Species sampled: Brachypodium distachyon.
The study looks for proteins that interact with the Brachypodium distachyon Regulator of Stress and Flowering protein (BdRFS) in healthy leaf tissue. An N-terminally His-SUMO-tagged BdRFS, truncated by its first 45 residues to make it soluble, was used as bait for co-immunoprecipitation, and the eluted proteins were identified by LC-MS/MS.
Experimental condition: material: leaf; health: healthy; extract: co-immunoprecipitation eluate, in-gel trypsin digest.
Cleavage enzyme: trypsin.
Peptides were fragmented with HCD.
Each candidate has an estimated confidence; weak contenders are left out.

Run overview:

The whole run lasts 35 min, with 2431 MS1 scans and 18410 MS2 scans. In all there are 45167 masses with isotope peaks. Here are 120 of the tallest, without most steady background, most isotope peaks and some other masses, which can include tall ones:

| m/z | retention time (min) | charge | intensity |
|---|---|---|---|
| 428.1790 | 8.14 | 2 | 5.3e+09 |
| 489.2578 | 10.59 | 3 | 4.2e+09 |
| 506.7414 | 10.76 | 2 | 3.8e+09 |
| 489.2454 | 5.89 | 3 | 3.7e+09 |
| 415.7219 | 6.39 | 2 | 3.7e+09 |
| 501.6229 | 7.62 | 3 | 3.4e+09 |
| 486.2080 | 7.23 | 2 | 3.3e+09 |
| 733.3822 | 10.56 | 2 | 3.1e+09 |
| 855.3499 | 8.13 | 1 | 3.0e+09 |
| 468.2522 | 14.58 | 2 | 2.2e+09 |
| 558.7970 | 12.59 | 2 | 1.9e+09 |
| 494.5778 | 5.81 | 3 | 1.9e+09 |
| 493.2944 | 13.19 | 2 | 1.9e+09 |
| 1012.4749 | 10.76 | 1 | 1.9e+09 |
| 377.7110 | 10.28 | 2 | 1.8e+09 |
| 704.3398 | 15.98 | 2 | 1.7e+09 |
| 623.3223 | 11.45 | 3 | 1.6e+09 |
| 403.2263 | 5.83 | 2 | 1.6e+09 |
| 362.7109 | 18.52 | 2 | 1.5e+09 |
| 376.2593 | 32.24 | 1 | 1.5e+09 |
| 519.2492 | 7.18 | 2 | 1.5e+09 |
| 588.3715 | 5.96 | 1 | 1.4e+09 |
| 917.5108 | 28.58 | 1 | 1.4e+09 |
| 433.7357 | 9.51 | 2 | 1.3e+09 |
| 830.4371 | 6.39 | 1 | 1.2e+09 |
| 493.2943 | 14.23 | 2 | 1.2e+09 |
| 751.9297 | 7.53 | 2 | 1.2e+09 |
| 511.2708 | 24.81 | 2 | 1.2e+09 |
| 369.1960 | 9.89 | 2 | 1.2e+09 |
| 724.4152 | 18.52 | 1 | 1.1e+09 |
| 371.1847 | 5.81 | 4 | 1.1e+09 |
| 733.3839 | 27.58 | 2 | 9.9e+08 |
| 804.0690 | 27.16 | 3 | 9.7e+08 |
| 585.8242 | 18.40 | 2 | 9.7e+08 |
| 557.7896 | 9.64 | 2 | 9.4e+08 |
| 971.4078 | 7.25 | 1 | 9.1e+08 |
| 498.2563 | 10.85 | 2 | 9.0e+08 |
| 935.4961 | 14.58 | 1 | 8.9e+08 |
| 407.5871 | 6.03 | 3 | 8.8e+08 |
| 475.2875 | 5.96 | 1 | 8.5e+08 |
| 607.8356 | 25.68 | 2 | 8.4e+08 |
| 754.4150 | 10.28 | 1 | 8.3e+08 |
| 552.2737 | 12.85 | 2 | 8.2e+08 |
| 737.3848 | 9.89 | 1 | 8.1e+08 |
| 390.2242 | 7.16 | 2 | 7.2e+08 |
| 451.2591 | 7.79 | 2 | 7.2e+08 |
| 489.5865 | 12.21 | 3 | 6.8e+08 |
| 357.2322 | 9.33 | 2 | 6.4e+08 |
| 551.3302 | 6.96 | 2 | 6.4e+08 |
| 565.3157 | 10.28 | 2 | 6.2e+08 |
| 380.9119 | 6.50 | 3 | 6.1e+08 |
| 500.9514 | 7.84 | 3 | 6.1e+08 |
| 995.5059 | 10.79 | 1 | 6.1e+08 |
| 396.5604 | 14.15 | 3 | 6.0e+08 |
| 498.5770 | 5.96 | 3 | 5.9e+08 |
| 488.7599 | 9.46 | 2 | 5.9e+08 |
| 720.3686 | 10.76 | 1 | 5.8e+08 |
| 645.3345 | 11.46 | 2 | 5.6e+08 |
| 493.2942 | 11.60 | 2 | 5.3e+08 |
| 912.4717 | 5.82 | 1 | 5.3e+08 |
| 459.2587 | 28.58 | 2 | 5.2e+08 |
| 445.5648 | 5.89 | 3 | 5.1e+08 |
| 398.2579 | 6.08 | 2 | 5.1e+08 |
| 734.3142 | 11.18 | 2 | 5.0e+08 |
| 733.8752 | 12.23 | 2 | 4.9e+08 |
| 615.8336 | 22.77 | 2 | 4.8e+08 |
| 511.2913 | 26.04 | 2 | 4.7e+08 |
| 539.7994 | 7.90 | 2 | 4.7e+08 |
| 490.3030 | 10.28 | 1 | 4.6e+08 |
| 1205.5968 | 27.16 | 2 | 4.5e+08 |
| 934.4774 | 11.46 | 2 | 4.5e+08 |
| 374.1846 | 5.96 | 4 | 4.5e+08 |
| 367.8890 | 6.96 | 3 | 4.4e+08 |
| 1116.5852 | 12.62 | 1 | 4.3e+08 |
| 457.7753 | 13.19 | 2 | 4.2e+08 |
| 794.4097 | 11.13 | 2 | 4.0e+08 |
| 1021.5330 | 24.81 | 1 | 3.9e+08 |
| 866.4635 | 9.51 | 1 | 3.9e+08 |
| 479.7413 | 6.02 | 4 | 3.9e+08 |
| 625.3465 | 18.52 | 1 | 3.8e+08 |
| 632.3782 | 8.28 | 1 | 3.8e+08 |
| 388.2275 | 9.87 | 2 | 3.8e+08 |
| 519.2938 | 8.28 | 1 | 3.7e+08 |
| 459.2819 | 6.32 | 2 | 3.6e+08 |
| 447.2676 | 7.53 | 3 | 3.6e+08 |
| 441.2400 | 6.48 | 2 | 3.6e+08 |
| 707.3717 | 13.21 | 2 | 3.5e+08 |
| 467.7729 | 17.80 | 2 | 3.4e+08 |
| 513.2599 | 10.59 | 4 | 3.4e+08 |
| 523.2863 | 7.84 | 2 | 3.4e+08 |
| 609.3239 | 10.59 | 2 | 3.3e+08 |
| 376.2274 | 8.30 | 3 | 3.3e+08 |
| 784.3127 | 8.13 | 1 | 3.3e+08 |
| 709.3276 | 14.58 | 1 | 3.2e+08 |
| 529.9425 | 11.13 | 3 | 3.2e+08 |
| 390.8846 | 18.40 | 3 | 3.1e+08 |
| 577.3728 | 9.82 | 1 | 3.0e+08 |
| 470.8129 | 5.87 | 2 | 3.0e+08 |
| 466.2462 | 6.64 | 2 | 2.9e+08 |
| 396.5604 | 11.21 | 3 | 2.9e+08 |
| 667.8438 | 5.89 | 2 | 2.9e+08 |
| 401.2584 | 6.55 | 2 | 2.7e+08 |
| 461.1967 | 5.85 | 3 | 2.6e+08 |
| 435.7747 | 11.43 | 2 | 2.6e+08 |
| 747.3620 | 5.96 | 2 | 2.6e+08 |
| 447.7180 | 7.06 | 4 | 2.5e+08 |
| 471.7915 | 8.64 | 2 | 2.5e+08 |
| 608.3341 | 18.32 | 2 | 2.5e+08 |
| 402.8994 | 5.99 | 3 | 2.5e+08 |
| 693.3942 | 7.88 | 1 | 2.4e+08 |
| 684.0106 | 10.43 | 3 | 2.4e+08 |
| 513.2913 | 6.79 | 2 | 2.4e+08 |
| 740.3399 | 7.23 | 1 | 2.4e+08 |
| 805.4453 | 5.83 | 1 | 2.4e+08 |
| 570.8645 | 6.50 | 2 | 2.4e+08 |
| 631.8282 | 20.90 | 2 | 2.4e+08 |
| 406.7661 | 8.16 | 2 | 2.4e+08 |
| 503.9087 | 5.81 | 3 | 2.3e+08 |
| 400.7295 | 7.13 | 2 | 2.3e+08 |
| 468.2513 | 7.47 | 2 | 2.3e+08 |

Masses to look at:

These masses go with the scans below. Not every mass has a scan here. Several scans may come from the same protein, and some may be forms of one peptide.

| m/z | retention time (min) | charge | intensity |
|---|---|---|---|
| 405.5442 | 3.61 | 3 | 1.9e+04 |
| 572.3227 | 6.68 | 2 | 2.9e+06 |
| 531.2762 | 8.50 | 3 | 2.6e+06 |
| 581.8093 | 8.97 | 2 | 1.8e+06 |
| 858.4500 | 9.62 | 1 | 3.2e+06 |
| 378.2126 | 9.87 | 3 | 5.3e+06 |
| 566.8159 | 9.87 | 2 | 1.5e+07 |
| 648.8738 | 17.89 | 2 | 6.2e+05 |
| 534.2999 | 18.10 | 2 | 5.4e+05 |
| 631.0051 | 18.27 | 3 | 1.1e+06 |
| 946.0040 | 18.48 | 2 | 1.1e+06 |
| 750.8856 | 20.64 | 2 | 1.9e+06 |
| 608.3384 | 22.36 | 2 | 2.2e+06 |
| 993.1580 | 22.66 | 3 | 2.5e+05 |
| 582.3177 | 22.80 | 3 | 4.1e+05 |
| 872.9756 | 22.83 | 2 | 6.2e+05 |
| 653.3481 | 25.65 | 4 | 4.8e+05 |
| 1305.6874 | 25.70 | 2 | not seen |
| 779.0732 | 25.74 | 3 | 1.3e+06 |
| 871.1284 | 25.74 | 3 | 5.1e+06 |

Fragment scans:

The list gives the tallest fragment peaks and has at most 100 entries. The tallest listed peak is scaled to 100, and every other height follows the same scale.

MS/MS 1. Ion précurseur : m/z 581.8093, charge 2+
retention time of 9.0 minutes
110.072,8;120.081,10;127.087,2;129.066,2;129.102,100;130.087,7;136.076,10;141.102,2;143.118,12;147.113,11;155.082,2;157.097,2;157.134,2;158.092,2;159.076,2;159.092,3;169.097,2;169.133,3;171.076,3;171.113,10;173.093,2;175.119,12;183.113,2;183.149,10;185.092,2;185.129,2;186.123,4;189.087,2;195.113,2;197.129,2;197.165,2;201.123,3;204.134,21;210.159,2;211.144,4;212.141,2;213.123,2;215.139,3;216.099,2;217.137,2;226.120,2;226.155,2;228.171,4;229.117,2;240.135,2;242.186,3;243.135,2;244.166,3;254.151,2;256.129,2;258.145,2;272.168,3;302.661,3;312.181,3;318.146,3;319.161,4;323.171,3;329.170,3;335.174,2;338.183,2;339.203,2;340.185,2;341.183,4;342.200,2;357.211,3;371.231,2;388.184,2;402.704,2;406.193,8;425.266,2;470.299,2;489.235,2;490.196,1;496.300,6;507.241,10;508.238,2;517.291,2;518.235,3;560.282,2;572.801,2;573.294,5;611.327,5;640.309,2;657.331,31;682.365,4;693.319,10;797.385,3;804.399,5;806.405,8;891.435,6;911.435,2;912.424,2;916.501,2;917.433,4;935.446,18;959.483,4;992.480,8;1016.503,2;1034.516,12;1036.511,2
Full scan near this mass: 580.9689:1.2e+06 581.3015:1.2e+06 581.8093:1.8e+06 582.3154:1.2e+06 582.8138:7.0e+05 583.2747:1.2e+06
Identified fragments: 147.113 (y1); 204.134 (y2); 319.161 (y3); 406.193 (y4); 507.241 (y5); 693.319 (y6); 806.405 (y7); 935.446 (y8); 1034.516 (y9); 228.171 (b2); 357.211 (b3); 470.299 (b4); 959.483 (b8); 1016.503 (b9); 129.102 (y1-18); 130.087 (y1-17); 186.123 (y2-18); 388.184 (y4-18); 489.235 (y5-18); 917.433 (y8-18); 210.159 (b2-18); 211.144 (b2-17); 339.203 (b3-18); 340.185 (b3-17); 572.801 (parent-18^2); 573.294 (parent-17^2); 342.200 (int VEL); 490.196 (int WTSD); 159.092 (imm. W)
First choice: KVELWTSDGK, probability 99%

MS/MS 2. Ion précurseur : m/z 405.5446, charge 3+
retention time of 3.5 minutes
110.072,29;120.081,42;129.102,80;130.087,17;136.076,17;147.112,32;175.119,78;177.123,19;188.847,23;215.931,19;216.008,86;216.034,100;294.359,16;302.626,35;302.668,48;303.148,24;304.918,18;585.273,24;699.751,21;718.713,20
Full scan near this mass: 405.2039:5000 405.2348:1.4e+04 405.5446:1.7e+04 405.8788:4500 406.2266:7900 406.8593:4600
Identified fragments: no ion series assigned
First choice: no confident match

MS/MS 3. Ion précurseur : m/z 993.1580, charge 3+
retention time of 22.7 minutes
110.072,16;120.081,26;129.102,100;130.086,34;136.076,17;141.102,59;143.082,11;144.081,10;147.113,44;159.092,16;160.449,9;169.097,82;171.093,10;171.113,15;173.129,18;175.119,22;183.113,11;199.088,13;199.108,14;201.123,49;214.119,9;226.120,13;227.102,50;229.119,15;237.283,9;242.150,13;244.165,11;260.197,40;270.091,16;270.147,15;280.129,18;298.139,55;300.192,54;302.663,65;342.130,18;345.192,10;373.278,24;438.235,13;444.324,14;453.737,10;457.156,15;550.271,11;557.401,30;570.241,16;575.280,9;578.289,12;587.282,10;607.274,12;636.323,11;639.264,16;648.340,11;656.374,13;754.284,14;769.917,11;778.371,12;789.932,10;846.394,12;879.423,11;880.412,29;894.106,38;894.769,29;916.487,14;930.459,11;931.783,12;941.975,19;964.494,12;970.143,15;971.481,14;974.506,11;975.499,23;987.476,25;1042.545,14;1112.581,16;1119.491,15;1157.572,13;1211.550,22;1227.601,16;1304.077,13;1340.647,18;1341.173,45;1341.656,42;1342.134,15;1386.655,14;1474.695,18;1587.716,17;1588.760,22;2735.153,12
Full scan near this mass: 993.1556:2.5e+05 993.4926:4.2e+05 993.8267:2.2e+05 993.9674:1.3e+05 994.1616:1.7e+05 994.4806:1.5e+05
Identified fragments: 147.113 (y1); 260.197 (y2); 373.278 (y3); 444.324 (y4); 557.401 (y5); 916.487 (y8); 1112.581 (y19^2); 1227.601 (y21^2); 1340.647 (y23^2); 894.106 (y23^3); 169.097 (b2); 298.139 (b3); 639.264 (b6); 754.284 (b7); 129.102 (y1-18); 130.086 (y1-17); 280.129 (b3-18); 141.102 (a2); 270.147 (a3); 987.476 (parent-17^3); 342.130 (int PED); 457.156 (int PEDD); 570.241 (int PEDDI)
First choice: APEPEDDIMNEKNPRPLDEDDIALLK, probability 90%

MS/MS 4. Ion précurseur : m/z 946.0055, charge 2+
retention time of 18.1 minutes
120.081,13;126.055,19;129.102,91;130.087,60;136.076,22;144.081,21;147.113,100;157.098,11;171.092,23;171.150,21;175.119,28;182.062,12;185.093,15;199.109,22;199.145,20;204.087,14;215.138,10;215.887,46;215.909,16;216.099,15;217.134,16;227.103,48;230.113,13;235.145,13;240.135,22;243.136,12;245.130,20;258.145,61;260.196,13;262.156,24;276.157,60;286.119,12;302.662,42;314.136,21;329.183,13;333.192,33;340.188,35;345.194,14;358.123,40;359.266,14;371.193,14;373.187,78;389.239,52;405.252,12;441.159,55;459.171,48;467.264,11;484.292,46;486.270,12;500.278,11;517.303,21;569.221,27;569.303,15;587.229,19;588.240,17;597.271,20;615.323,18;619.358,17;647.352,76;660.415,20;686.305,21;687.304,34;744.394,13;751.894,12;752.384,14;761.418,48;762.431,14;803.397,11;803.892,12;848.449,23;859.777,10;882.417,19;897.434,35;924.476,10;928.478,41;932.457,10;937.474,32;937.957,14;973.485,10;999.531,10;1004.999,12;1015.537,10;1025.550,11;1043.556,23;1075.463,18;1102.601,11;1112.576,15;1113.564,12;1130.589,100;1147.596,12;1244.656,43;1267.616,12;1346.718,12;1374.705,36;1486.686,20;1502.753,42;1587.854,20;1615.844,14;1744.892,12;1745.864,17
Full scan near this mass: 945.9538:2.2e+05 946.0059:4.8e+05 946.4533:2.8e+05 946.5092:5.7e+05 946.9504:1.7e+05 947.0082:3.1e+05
Identified fragments: 147.113 (y1); 276.157 (y2); 389.239 (y3); 517.303 (y4); 761.418 (y6); 848.449 (y7); 1147.596 (y10); 1244.656 (y11); 199.145 (b2); 484.292 (b4); 647.352 (b5); 744.394 (b6); 1043.556 (b9); 1130.589 (b10); 1374.705 (b12); 1502.753 (b13); 751.894 (b13^2); 1615.844 (b14); 1744.892 (b15); 129.102 (y1-18); 130.087 (y1-17); 258.145 (y2-18); 500.278 (y4-17); 932.457 (y8-17); 467.264 (b4-17); 924.476 (b8-18); 1025.550 (b9-18); 1112.576 (b10-18); 1113.564 (b10-17); 171.150 (a2); 619.358 (a5); 1346.718 (a12); 1587.854 (a14); 937.474 (parent-17^2); 157.098 (int SP-28); 185.093 (int SP); 199.109 (int PT); 215.138 (int IE-28); 217.134 (int PF-28); 243.136 (int IE); 245.130 (int PF); 371.193 (int QIE); 373.187 (int PFQ); 486.270 (int PFQI); 120.081 (imm. F); 136.076 (imm. Y)
First choice: VVERYPPTTSPFQIEK, probability 99%

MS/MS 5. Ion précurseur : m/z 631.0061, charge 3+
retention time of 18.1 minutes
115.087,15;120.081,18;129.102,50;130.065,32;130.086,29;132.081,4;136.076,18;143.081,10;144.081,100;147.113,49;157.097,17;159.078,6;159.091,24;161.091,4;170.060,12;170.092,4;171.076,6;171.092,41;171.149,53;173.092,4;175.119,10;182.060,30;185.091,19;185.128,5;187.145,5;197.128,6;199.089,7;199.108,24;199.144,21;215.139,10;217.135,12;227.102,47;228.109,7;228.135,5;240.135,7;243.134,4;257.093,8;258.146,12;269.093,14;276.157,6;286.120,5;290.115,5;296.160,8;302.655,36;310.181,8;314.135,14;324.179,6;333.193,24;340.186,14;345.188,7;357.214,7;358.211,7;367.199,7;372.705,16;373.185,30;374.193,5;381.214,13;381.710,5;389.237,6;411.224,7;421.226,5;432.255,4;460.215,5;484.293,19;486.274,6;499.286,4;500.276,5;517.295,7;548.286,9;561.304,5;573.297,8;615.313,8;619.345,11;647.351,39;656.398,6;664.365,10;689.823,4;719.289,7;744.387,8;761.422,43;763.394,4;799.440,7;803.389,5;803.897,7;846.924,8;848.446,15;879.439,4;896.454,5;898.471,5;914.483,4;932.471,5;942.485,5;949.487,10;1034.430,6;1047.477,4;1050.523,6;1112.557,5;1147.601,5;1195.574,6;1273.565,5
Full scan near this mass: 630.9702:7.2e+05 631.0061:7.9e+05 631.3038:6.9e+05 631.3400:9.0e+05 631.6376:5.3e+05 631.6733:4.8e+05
The same neutral mass as scan 4, at another charge and at about the same time. The peaks in common include scan 4's b5, y1, y2, y3, y4, y6, y7 and y10.
Identified fragments: 147.113 (y1); 276.157 (y2); 389.237 (y3); 517.295 (y4); 664.365 (y5); 761.422 (y6); 381.214 (y6^2); 848.446 (y7); 949.487 (y8); 1147.601 (y10); 846.924 (y14^2); 896.454 (y15^2); 199.144 (b2); 484.293 (b4); 647.351 (b5); 324.179 (b5^2); 372.705 (b6^2); 421.226 (b7^2); 129.102 (y1-18); 130.086 (y1-17); 258.146 (y2-18); 499.286 (y4-18); 500.276 (y4-17); 744.387 (y6-17); 932.471 (y8-17); 310.181 (b3-18); 1112.557 (b10-18); 171.149 (a2); 296.160 (int PPT); 373.185 (int PFQ); 460.215 (int SPFQ); 486.274 (int PFQI); 615.313 (int PFQIE); 120.081 (imm. F); 136.076 (imm. Y)
First choice: VVERYPPTTSPFQIEK, probability 99%

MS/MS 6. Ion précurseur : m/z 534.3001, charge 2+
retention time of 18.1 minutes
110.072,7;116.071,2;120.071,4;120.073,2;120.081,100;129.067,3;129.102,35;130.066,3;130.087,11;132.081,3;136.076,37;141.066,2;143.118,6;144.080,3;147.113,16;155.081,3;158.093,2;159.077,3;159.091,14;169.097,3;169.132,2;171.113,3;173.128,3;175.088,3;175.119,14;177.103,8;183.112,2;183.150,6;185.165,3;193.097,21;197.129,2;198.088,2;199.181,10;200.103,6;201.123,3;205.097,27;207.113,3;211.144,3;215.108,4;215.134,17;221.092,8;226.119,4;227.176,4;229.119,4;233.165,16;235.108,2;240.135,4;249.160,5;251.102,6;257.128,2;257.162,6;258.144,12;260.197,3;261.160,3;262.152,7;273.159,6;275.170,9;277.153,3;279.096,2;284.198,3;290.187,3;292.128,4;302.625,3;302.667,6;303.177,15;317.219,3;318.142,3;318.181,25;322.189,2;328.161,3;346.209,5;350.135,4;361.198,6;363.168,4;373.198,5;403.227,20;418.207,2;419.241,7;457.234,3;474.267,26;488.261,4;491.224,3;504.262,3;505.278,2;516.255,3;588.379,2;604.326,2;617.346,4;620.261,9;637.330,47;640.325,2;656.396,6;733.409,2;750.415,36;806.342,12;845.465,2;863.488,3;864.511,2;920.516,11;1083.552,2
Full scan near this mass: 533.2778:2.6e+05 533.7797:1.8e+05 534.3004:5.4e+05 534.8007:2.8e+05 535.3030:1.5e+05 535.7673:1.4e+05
Identified fragments: 147.113 (y1); 275.170 (y2); 346.209 (y3); 403.227 (y4); 474.267 (y5); 637.330 (y6); 750.415 (y7); 863.488 (y8); 920.516 (y9); 205.097 (b2); 318.181 (b3); 129.102 (y1-18); 130.087 (y1-17); 257.162 (y2-18); 258.144 (y2-17); 457.234 (y5-17); 177.103 (a2); 290.187 (a3); 129.067 (int AG); 143.118 (int GI-28); 171.113 (int GI); 199.181 (int II-28); 200.103 (int AQ); 207.113 (int YA-28); 227.176 (int II); 235.108 (int YA); 249.160 (int IY-28); 277.153 (int IY); 284.198 (int GII); 292.128 (int YAG); 328.161 (int AGAQ); 363.168 (int YAGA); 120.081 (imm. F); 136.076 (imm. Y)
First choice: FGIIYAGAQK, probability 99%

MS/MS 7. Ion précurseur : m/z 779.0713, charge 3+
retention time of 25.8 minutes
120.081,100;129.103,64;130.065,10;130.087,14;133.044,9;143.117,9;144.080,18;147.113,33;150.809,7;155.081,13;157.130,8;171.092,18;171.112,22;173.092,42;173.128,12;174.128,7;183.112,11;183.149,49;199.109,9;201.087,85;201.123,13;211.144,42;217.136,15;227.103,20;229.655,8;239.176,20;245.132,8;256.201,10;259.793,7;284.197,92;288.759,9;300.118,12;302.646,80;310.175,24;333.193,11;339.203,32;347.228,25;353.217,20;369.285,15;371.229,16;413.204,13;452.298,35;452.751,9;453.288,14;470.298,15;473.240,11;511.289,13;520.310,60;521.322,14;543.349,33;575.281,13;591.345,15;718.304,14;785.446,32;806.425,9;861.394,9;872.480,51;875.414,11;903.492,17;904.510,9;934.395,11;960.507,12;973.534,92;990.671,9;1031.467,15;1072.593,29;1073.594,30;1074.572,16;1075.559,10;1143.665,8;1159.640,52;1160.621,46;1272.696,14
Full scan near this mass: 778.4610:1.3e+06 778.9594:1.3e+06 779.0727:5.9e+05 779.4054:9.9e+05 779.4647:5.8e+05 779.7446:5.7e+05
Identified fragments: 147.113 (y1); 310.175 (y2); 520.310 (y4); 591.345 (y5); 806.425 (y7); 903.492 (y8); 960.507 (y9); 1074.572 (y10); 201.087 (b2); 129.103 (y1-18); 130.087 (y1-17); 173.092 (a2); 473.240 (int PIFD); 120.081 (imm. F)
First choice: AEFPIFDKVDVNGPNTAPIYK, probability 90%

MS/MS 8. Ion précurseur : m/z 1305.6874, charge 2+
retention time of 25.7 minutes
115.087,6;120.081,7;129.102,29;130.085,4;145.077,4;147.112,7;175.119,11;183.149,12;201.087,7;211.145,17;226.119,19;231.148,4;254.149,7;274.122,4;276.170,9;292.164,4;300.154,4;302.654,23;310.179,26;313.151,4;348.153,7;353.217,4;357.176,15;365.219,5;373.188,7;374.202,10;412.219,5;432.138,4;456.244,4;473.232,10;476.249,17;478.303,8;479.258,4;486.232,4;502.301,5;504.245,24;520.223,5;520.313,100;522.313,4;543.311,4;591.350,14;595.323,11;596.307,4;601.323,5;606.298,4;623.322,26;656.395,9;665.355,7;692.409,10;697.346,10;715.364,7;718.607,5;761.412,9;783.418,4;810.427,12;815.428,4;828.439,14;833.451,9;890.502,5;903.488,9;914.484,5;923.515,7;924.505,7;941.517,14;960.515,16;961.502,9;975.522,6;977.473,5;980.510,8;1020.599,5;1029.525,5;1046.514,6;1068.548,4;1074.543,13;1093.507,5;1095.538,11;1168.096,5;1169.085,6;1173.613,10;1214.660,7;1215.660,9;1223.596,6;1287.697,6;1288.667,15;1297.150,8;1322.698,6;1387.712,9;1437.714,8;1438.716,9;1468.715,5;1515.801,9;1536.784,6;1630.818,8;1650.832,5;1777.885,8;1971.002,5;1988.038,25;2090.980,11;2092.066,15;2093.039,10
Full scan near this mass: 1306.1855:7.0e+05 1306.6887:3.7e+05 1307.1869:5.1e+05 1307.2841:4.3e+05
Against scan 7, this peptide measures about 275.17 Da heavier. Recurring here: scan 7's y1, y2, y4, y5, y8 and y9. Shifted by that mass: scan 7's b2 to 476.249 (b4 here).
Identified fragments: 147.112 (y1); 310.179 (y2); 520.313 (y4); 591.350 (y5); 692.409 (y6); 903.488 (y8); 960.515 (y9); 1074.543 (y10); 1173.613 (y11); 1288.667 (y12); 1387.712 (y13); 1515.801 (y14); 1630.818 (y15); 1777.885 (y16); 1988.038 (y18); 1168.096 (y21^2); 276.170 (b2); 476.249 (b4); 623.322 (b5); 833.451 (b7); 980.510 (b8); 1095.538 (b9); 1322.698 (b11); 1437.714 (b12); 1536.784 (b13); 1650.832 (b14); 129.102 (y1-18); 130.085 (y1-17); 292.164 (y2-18); 502.301 (y4-18); 1971.002 (y18-17); 606.298 (b5-17); 815.428 (b7-18); 1223.596 (b22-18^2); 595.323 (a5); 1297.150 (parent-17^2); 183.149 (int PI-28); 201.087 (int AE); 211.145 (int PI); 313.151 (int PNT); 348.153 (int AEF); 374.202 (int PIY); 120.081 (imm. F); 1438.716 (b12 iso1)
First choice: FKAEFPIFDKVDVNGPNTAPIYK, probability 99%

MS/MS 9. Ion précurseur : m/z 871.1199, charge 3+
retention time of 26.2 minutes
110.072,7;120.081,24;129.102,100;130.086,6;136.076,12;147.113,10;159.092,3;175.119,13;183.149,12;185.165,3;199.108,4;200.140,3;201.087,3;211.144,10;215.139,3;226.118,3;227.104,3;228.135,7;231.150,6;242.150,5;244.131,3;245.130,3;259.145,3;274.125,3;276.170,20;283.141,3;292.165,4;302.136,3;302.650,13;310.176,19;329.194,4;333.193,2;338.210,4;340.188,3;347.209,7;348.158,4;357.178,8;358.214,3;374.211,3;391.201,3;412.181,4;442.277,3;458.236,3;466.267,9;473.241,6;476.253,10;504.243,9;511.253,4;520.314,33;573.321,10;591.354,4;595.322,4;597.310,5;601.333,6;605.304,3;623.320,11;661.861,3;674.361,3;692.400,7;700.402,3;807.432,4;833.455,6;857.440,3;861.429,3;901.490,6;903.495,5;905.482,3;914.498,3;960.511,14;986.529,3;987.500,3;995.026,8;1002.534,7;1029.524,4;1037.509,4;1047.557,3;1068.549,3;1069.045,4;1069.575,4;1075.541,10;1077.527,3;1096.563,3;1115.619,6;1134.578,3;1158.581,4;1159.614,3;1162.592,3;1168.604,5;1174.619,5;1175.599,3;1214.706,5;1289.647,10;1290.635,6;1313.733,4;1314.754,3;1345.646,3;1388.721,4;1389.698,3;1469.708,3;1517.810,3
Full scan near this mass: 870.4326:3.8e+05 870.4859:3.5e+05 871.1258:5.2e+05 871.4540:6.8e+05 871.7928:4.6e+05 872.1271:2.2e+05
Relative to scan 8, the neutral mass is about 0.98 Da heavier. Shared peaks include scan 8's b7, y1, y2, y4, y5, y6, y8 and y9. Moved by the same mass, divided by the ion's charge: scan 8's y10 to 1075.541, y12 to 1289.647, y21^2 to 1168.604.
Identified fragments: 147.113 (y1); 310.176 (y2); 520.314 (y4); 591.354 (y5); 692.400 (y6); 903.495 (y8); 960.511 (y9); 1075.541 (y10); 1174.619 (y11); 1289.647 (y12); 1388.721 (y13); 995.026 (y18^2); 1068.549 (y19^2); 1168.604 (y21^2); 276.170 (b2); 347.209 (b3); 476.253 (b4); 623.320 (b5); 833.455 (b7); 661.861 (b11^2); 129.102 (y1-18); 130.086 (y1-17); 292.165 (y2-18); 259.145 (b2-17); 329.194 (b3-18); 458.236 (b4-18); 605.304 (b5-18); 1077.527 (b9-18); 1037.509 (b19-18^2); 595.322 (a5); 348.158 (int AEF); 358.214 (int FPI); 374.211 (int PIY); 391.201 (int FDK); 473.241 (int PIFD); 601.333 (int PIFDK); 700.402 (int PIFDKV); 120.081 (imm. F); 136.076 (imm. Y); 1069.045 (y19^2 iso1)
First choice: FKAEFPIFDKVDVN[+0.9840]GPNTAPIYK, probability 99%

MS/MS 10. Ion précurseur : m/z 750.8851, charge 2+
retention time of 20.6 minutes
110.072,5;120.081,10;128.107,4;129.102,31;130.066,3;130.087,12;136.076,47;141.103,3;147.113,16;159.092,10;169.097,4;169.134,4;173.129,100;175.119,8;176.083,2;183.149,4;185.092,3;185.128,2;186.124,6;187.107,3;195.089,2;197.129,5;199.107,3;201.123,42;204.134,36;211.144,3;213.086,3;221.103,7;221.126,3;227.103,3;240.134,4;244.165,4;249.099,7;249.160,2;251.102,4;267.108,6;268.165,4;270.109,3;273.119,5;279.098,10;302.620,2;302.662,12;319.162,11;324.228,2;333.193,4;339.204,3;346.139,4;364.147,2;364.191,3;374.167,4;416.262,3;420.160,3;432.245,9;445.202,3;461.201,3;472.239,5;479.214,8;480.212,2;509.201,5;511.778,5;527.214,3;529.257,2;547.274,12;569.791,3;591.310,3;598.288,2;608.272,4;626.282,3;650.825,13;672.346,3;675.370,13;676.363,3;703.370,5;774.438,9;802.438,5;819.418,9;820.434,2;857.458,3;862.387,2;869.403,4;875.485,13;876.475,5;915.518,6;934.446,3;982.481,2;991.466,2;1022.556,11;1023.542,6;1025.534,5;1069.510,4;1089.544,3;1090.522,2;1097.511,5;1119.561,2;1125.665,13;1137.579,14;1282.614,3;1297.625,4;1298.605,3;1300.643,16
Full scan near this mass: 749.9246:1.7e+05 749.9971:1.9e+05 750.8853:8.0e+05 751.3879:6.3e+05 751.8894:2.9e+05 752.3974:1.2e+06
Identified fragments: 147.113 (y1); 204.134 (y2); 319.162 (y3); 432.245 (y4); 547.274 (y5); 675.370 (y6); 774.438 (y7); 875.485 (y8); 1022.556 (y9); 511.778 (y9^2); 1137.579 (y10); 1300.643 (y11); 650.825 (y11^2); 201.123 (b2); 364.191 (b3); 479.214 (b4); 626.282 (b5); 1069.510 (b9); 1297.625 (b11); 129.102 (y1-18); 130.087 (y1-17); 186.124 (y2-18); 187.107 (y2-17); 529.257 (y5-18); 1119.561 (y10-18); 461.201 (b4-18); 608.272 (b5-18); 173.129 (a2); 598.288 (a5); 251.102 (int YD-28); 279.098 (int YD); 472.239 (int KDID); 527.214 (int YDFT); 120.081 (imm. F); 136.076 (imm. Y)
First choice: SIYDFTVKDIDGK, probability 99%

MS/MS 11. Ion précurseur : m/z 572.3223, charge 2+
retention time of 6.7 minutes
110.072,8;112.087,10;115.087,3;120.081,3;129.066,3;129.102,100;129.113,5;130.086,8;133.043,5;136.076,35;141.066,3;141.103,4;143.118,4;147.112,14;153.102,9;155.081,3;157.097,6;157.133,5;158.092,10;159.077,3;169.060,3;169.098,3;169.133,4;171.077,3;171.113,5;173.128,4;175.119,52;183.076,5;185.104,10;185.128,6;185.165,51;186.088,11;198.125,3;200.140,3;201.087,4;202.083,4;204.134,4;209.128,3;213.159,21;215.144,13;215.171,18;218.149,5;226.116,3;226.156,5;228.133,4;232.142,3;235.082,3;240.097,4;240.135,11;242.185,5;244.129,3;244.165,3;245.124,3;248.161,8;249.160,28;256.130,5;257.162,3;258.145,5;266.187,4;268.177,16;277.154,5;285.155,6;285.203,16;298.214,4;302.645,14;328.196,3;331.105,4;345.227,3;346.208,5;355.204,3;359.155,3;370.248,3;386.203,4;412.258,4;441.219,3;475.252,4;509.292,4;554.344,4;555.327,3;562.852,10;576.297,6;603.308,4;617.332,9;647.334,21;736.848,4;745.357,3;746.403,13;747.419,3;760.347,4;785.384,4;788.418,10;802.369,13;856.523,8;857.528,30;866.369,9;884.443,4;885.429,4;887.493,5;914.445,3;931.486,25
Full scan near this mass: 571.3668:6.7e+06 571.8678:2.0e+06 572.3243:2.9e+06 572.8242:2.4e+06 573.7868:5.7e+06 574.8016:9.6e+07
Identified fragments: 147.112 (y1); 218.149 (y2); 346.208 (y3); 475.252 (y4); 576.297 (y5); 647.334 (y6); 746.403 (y7); 931.486 (y9); 213.159 (b2); 129.102 (y1-18); 130.086 (y1-17); 200.140 (y2-18); 328.196 (y3-18); 185.165 (a2); 242.185 (a3); 285.155 (int VGQ); 359.155 (int TEQ)
First choice: LVGQVATEQAK, probability 99%

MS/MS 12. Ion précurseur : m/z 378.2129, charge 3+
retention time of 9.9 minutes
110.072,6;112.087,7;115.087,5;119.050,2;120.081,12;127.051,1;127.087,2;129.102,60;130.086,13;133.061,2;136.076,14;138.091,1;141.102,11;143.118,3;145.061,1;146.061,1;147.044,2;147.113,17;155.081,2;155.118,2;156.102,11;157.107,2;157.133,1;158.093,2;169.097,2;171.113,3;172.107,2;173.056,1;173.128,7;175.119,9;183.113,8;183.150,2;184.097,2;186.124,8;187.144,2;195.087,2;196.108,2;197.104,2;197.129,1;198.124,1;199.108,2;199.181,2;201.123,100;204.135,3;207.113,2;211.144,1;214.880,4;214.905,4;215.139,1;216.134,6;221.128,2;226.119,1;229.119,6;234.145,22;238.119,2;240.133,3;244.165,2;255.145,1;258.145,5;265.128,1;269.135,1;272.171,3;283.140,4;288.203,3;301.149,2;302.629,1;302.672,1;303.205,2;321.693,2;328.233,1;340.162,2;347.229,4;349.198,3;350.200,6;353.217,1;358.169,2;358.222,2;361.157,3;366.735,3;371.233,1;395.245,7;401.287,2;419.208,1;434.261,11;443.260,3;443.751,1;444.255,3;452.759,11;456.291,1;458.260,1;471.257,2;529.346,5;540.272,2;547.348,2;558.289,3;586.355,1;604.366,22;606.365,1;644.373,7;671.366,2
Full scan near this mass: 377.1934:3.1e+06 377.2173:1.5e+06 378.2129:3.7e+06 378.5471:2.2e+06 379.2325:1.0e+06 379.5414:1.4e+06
Identified fragments: 147.113 (y1); 234.145 (y2); 347.229 (y3); 434.261 (y4); 547.348 (y5); 604.366 (y6); 366.735 (y7^2); 395.245 (y8^2); 452.759 (y9^2); 229.119 (b2); 129.102 (y1-18); 130.086 (y1-17); 216.134 (y2-18); 586.355 (y6-18); 358.222 (y7-17^2); 443.751 (y9-18^2); 201.123 (a2); 143.118 (int GI-28); 145.061 (int DG-28); 171.113 (int GI); 173.056 (int DG); 186.124 (int GK); 240.133 (int GIS-18); 258.145 (int GIS); 301.149 (int DGK)
First choice: DIDGKGISLSK, probability 99%

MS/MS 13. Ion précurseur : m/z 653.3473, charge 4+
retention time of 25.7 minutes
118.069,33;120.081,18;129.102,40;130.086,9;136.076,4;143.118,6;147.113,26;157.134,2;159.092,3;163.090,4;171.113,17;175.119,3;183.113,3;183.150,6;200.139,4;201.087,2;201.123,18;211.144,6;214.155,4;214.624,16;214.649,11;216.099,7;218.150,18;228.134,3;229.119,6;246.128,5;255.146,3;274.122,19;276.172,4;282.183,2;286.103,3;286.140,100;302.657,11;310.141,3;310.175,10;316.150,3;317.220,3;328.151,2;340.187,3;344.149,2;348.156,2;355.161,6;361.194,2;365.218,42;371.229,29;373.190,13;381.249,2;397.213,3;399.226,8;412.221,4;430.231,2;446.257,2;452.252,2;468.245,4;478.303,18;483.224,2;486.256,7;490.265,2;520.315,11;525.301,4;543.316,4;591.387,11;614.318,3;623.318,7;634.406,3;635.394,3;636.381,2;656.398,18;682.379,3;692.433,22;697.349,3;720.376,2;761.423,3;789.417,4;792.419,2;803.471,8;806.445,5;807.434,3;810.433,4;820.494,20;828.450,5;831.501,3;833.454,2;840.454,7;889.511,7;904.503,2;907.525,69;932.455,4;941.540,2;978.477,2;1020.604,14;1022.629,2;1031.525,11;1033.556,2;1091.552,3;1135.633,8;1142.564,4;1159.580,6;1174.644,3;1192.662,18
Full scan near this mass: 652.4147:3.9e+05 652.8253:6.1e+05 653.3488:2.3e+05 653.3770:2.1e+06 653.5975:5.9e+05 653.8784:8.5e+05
The same neutral mass as scan 8, at another charge and at about the same time. Shared peaks include that scan's b2, b5, b7, y1, y2 and y4.
Identified fragments: 147.113 (y1); 310.175 (y2); 520.315 (y4); 806.445 (y7); 452.252 (y8^2); 276.172 (b2); 623.318 (b5); 720.376 (b6); 833.454 (b7); 129.102 (y1-18); 130.086 (y1-17); 789.417 (y7-17); 1159.580 (y21-17^2); 120.081 (imm. F); 136.076 (imm. Y)
First choice: FKAEFPIFDKVDVNGPNTAPIYK, probability 90%
Probably mixed in: LGDLSQTLIFAK (2+), giving 171.113 (b2); 218.150 (y2); 286.140 (b3); 365.218 (y3); 399.226 (b4); 478.303 (y4); 486.256 (b5); 591.387 (y5); 614.318 (b6); 692.433 (y6); 820.494 (y7); 828.450 (b8); 907.525 (y8); 941.540 (b9); 1135.633 (y10); 1192.662 (y11)

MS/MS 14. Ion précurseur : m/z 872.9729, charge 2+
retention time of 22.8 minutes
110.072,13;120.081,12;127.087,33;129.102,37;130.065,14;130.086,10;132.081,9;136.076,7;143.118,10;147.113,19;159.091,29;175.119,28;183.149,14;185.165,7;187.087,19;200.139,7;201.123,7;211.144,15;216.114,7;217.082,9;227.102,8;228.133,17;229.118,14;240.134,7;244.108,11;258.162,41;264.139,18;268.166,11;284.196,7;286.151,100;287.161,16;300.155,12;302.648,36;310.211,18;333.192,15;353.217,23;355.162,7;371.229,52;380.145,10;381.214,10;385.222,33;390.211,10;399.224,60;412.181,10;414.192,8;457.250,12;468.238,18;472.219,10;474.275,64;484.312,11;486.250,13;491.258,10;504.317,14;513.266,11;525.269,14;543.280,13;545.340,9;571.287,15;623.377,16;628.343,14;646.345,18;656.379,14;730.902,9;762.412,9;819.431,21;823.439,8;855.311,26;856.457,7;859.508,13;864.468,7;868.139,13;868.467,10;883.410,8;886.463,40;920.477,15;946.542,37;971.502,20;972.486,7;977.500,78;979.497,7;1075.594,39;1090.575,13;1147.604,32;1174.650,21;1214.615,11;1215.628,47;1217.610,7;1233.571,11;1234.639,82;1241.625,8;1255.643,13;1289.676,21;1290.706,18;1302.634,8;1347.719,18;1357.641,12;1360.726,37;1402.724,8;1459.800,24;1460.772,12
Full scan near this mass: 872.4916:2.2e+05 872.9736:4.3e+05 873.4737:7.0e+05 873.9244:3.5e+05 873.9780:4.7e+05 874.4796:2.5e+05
Identified fragments: 147.113 (y1); 504.317 (y4); 859.508 (y8); 946.542 (y9); 1075.594 (y10); 1174.650 (y11); 1289.676 (y12); 1360.726 (y13); 1459.800 (y14); 823.439 (y15^2); 286.151 (b2); 385.222 (b3); 571.287 (b5); 1241.625 (b12); 129.102 (y1-18); 130.086 (y1-17); 258.162 (a2); 864.468 (parent-17^2); 472.219 (int WVAD); 120.081 (imm. F); 159.091 (imm. W)
First choice: VWVADVESGAARPLFK, probability 99%

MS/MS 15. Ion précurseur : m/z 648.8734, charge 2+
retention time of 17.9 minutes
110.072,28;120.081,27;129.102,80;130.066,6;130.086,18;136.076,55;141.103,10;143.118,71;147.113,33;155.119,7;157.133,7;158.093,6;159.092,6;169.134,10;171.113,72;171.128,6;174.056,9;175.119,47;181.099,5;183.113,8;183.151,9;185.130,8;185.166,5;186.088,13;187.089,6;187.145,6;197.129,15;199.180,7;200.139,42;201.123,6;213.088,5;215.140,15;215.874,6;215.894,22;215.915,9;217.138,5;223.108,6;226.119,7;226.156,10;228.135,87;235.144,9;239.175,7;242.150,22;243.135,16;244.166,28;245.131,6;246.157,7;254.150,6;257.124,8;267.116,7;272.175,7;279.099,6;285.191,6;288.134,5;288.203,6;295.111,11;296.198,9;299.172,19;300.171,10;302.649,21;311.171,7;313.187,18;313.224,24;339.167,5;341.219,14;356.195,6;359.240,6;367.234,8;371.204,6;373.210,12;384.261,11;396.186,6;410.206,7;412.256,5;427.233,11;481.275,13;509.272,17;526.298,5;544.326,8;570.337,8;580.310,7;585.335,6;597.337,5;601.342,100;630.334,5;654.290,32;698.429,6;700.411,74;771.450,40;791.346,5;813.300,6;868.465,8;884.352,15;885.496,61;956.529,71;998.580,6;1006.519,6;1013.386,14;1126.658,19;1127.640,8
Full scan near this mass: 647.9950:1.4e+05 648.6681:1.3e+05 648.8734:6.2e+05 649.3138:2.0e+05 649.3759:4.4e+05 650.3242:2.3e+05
Identified fragments: 175.119 (y1); 288.203 (y2); 359.240 (y3); 544.326 (y5); 601.342 (y6); 700.411 (y7); 771.450 (y8); 885.496 (y9); 956.529 (y10); 171.113 (b2); 228.135 (b3); 341.219 (b4); 412.256 (b5); 526.298 (b6); 597.337 (b7); 158.093 (y1-17); 868.465 (y9-17); 509.272 (b6-17); 580.310 (b7-17); 143.118 (a2); 200.139 (a3); 313.224 (a4); 384.261 (a5); 157.133 (int LA-28); 185.130 (int LA); 186.088 (int AN); 242.150 (int GLA); 257.124 (int ANA); 299.172 (int LAN); 313.187 (int QAL); 356.195 (int GLAN)
First choice: AVGLANAVGGQALR, probability 99%

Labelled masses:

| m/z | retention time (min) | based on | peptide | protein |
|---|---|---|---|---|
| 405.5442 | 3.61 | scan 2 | unknown | - |
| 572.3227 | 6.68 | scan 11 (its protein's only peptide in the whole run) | LVGQVATEQAK | PWWP domain-containing protein (A0A0Q3G3K7) (rests on one peptide) |
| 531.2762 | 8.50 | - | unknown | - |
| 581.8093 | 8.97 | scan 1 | KVELWTSDGK | Probable glutamyl endopeptidase, chloroplastic (I1H682) |
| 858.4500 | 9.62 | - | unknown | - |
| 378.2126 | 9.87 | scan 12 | DIDGKGISLSK | Glutathione peroxidase (I1H099) |
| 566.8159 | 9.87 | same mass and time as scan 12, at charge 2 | DIDGKGISLSK | Glutathione peroxidase (I1H099) |
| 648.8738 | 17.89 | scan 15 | AVGLANAVGGQALR | Uncharacterized protein (I1HFE3) |
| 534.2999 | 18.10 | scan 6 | FGIIYAGAQK | Phosphoserine aminotransferase (I1H9J2) |
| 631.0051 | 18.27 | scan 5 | VVERYPPTTSPFQIEK | Glutathione peroxidase (I1H099) |
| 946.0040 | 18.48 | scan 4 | VVERYPPTTSPFQIEK | Glutathione peroxidase (I1H099) |
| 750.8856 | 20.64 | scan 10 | SIYDFTVKDIDGK | Glutathione peroxidase (I1H099) |
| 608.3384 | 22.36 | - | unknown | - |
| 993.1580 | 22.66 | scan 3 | APEPEDDIMNEKNPRPLDEDDIALLK | AAA+ ATPase domain-containing protein (I1H051) |
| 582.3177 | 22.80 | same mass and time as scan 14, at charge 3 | VWVADVESGAARPLFK | Probable glutamyl endopeptidase, chloroplastic (I1H682) |
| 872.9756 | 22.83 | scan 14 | VWVADVESGAARPLFK | Probable glutamyl endopeptidase, chloroplastic (I1H682) |
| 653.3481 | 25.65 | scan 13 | FKAEFPIFDKVDVNGPNTAPIYK | Glutathione peroxidase (I1H099) |
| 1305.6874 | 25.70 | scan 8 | FKAEFPIFDKVDVNGPNTAPIYK | Glutathione peroxidase (I1H099) |
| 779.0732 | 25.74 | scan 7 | AEFPIFDKVDVNGPNTAPIYK | Glutathione peroxidase (I1H099) |
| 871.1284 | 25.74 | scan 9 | FKAEFPIFDKVDVN[+0.9840]GPNTAPIYK | Glutathione peroxidase (I1H099) |

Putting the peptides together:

- Scans 1 and 14: 2 peptides of Probable glutamyl endopeptidase, chloroplastic (LOC100833428, I1H682). These scans cover residues 210-225 and 356-365 of its 939 residues.
- Scans 4, 5, 7, 8, 9, 10, 12 and 13: 5 peptides of Glutathione peroxidase (LOC100823240, I1H099). These scans cover residues 68-86, 152-174 and 203-218 of its 226 residues.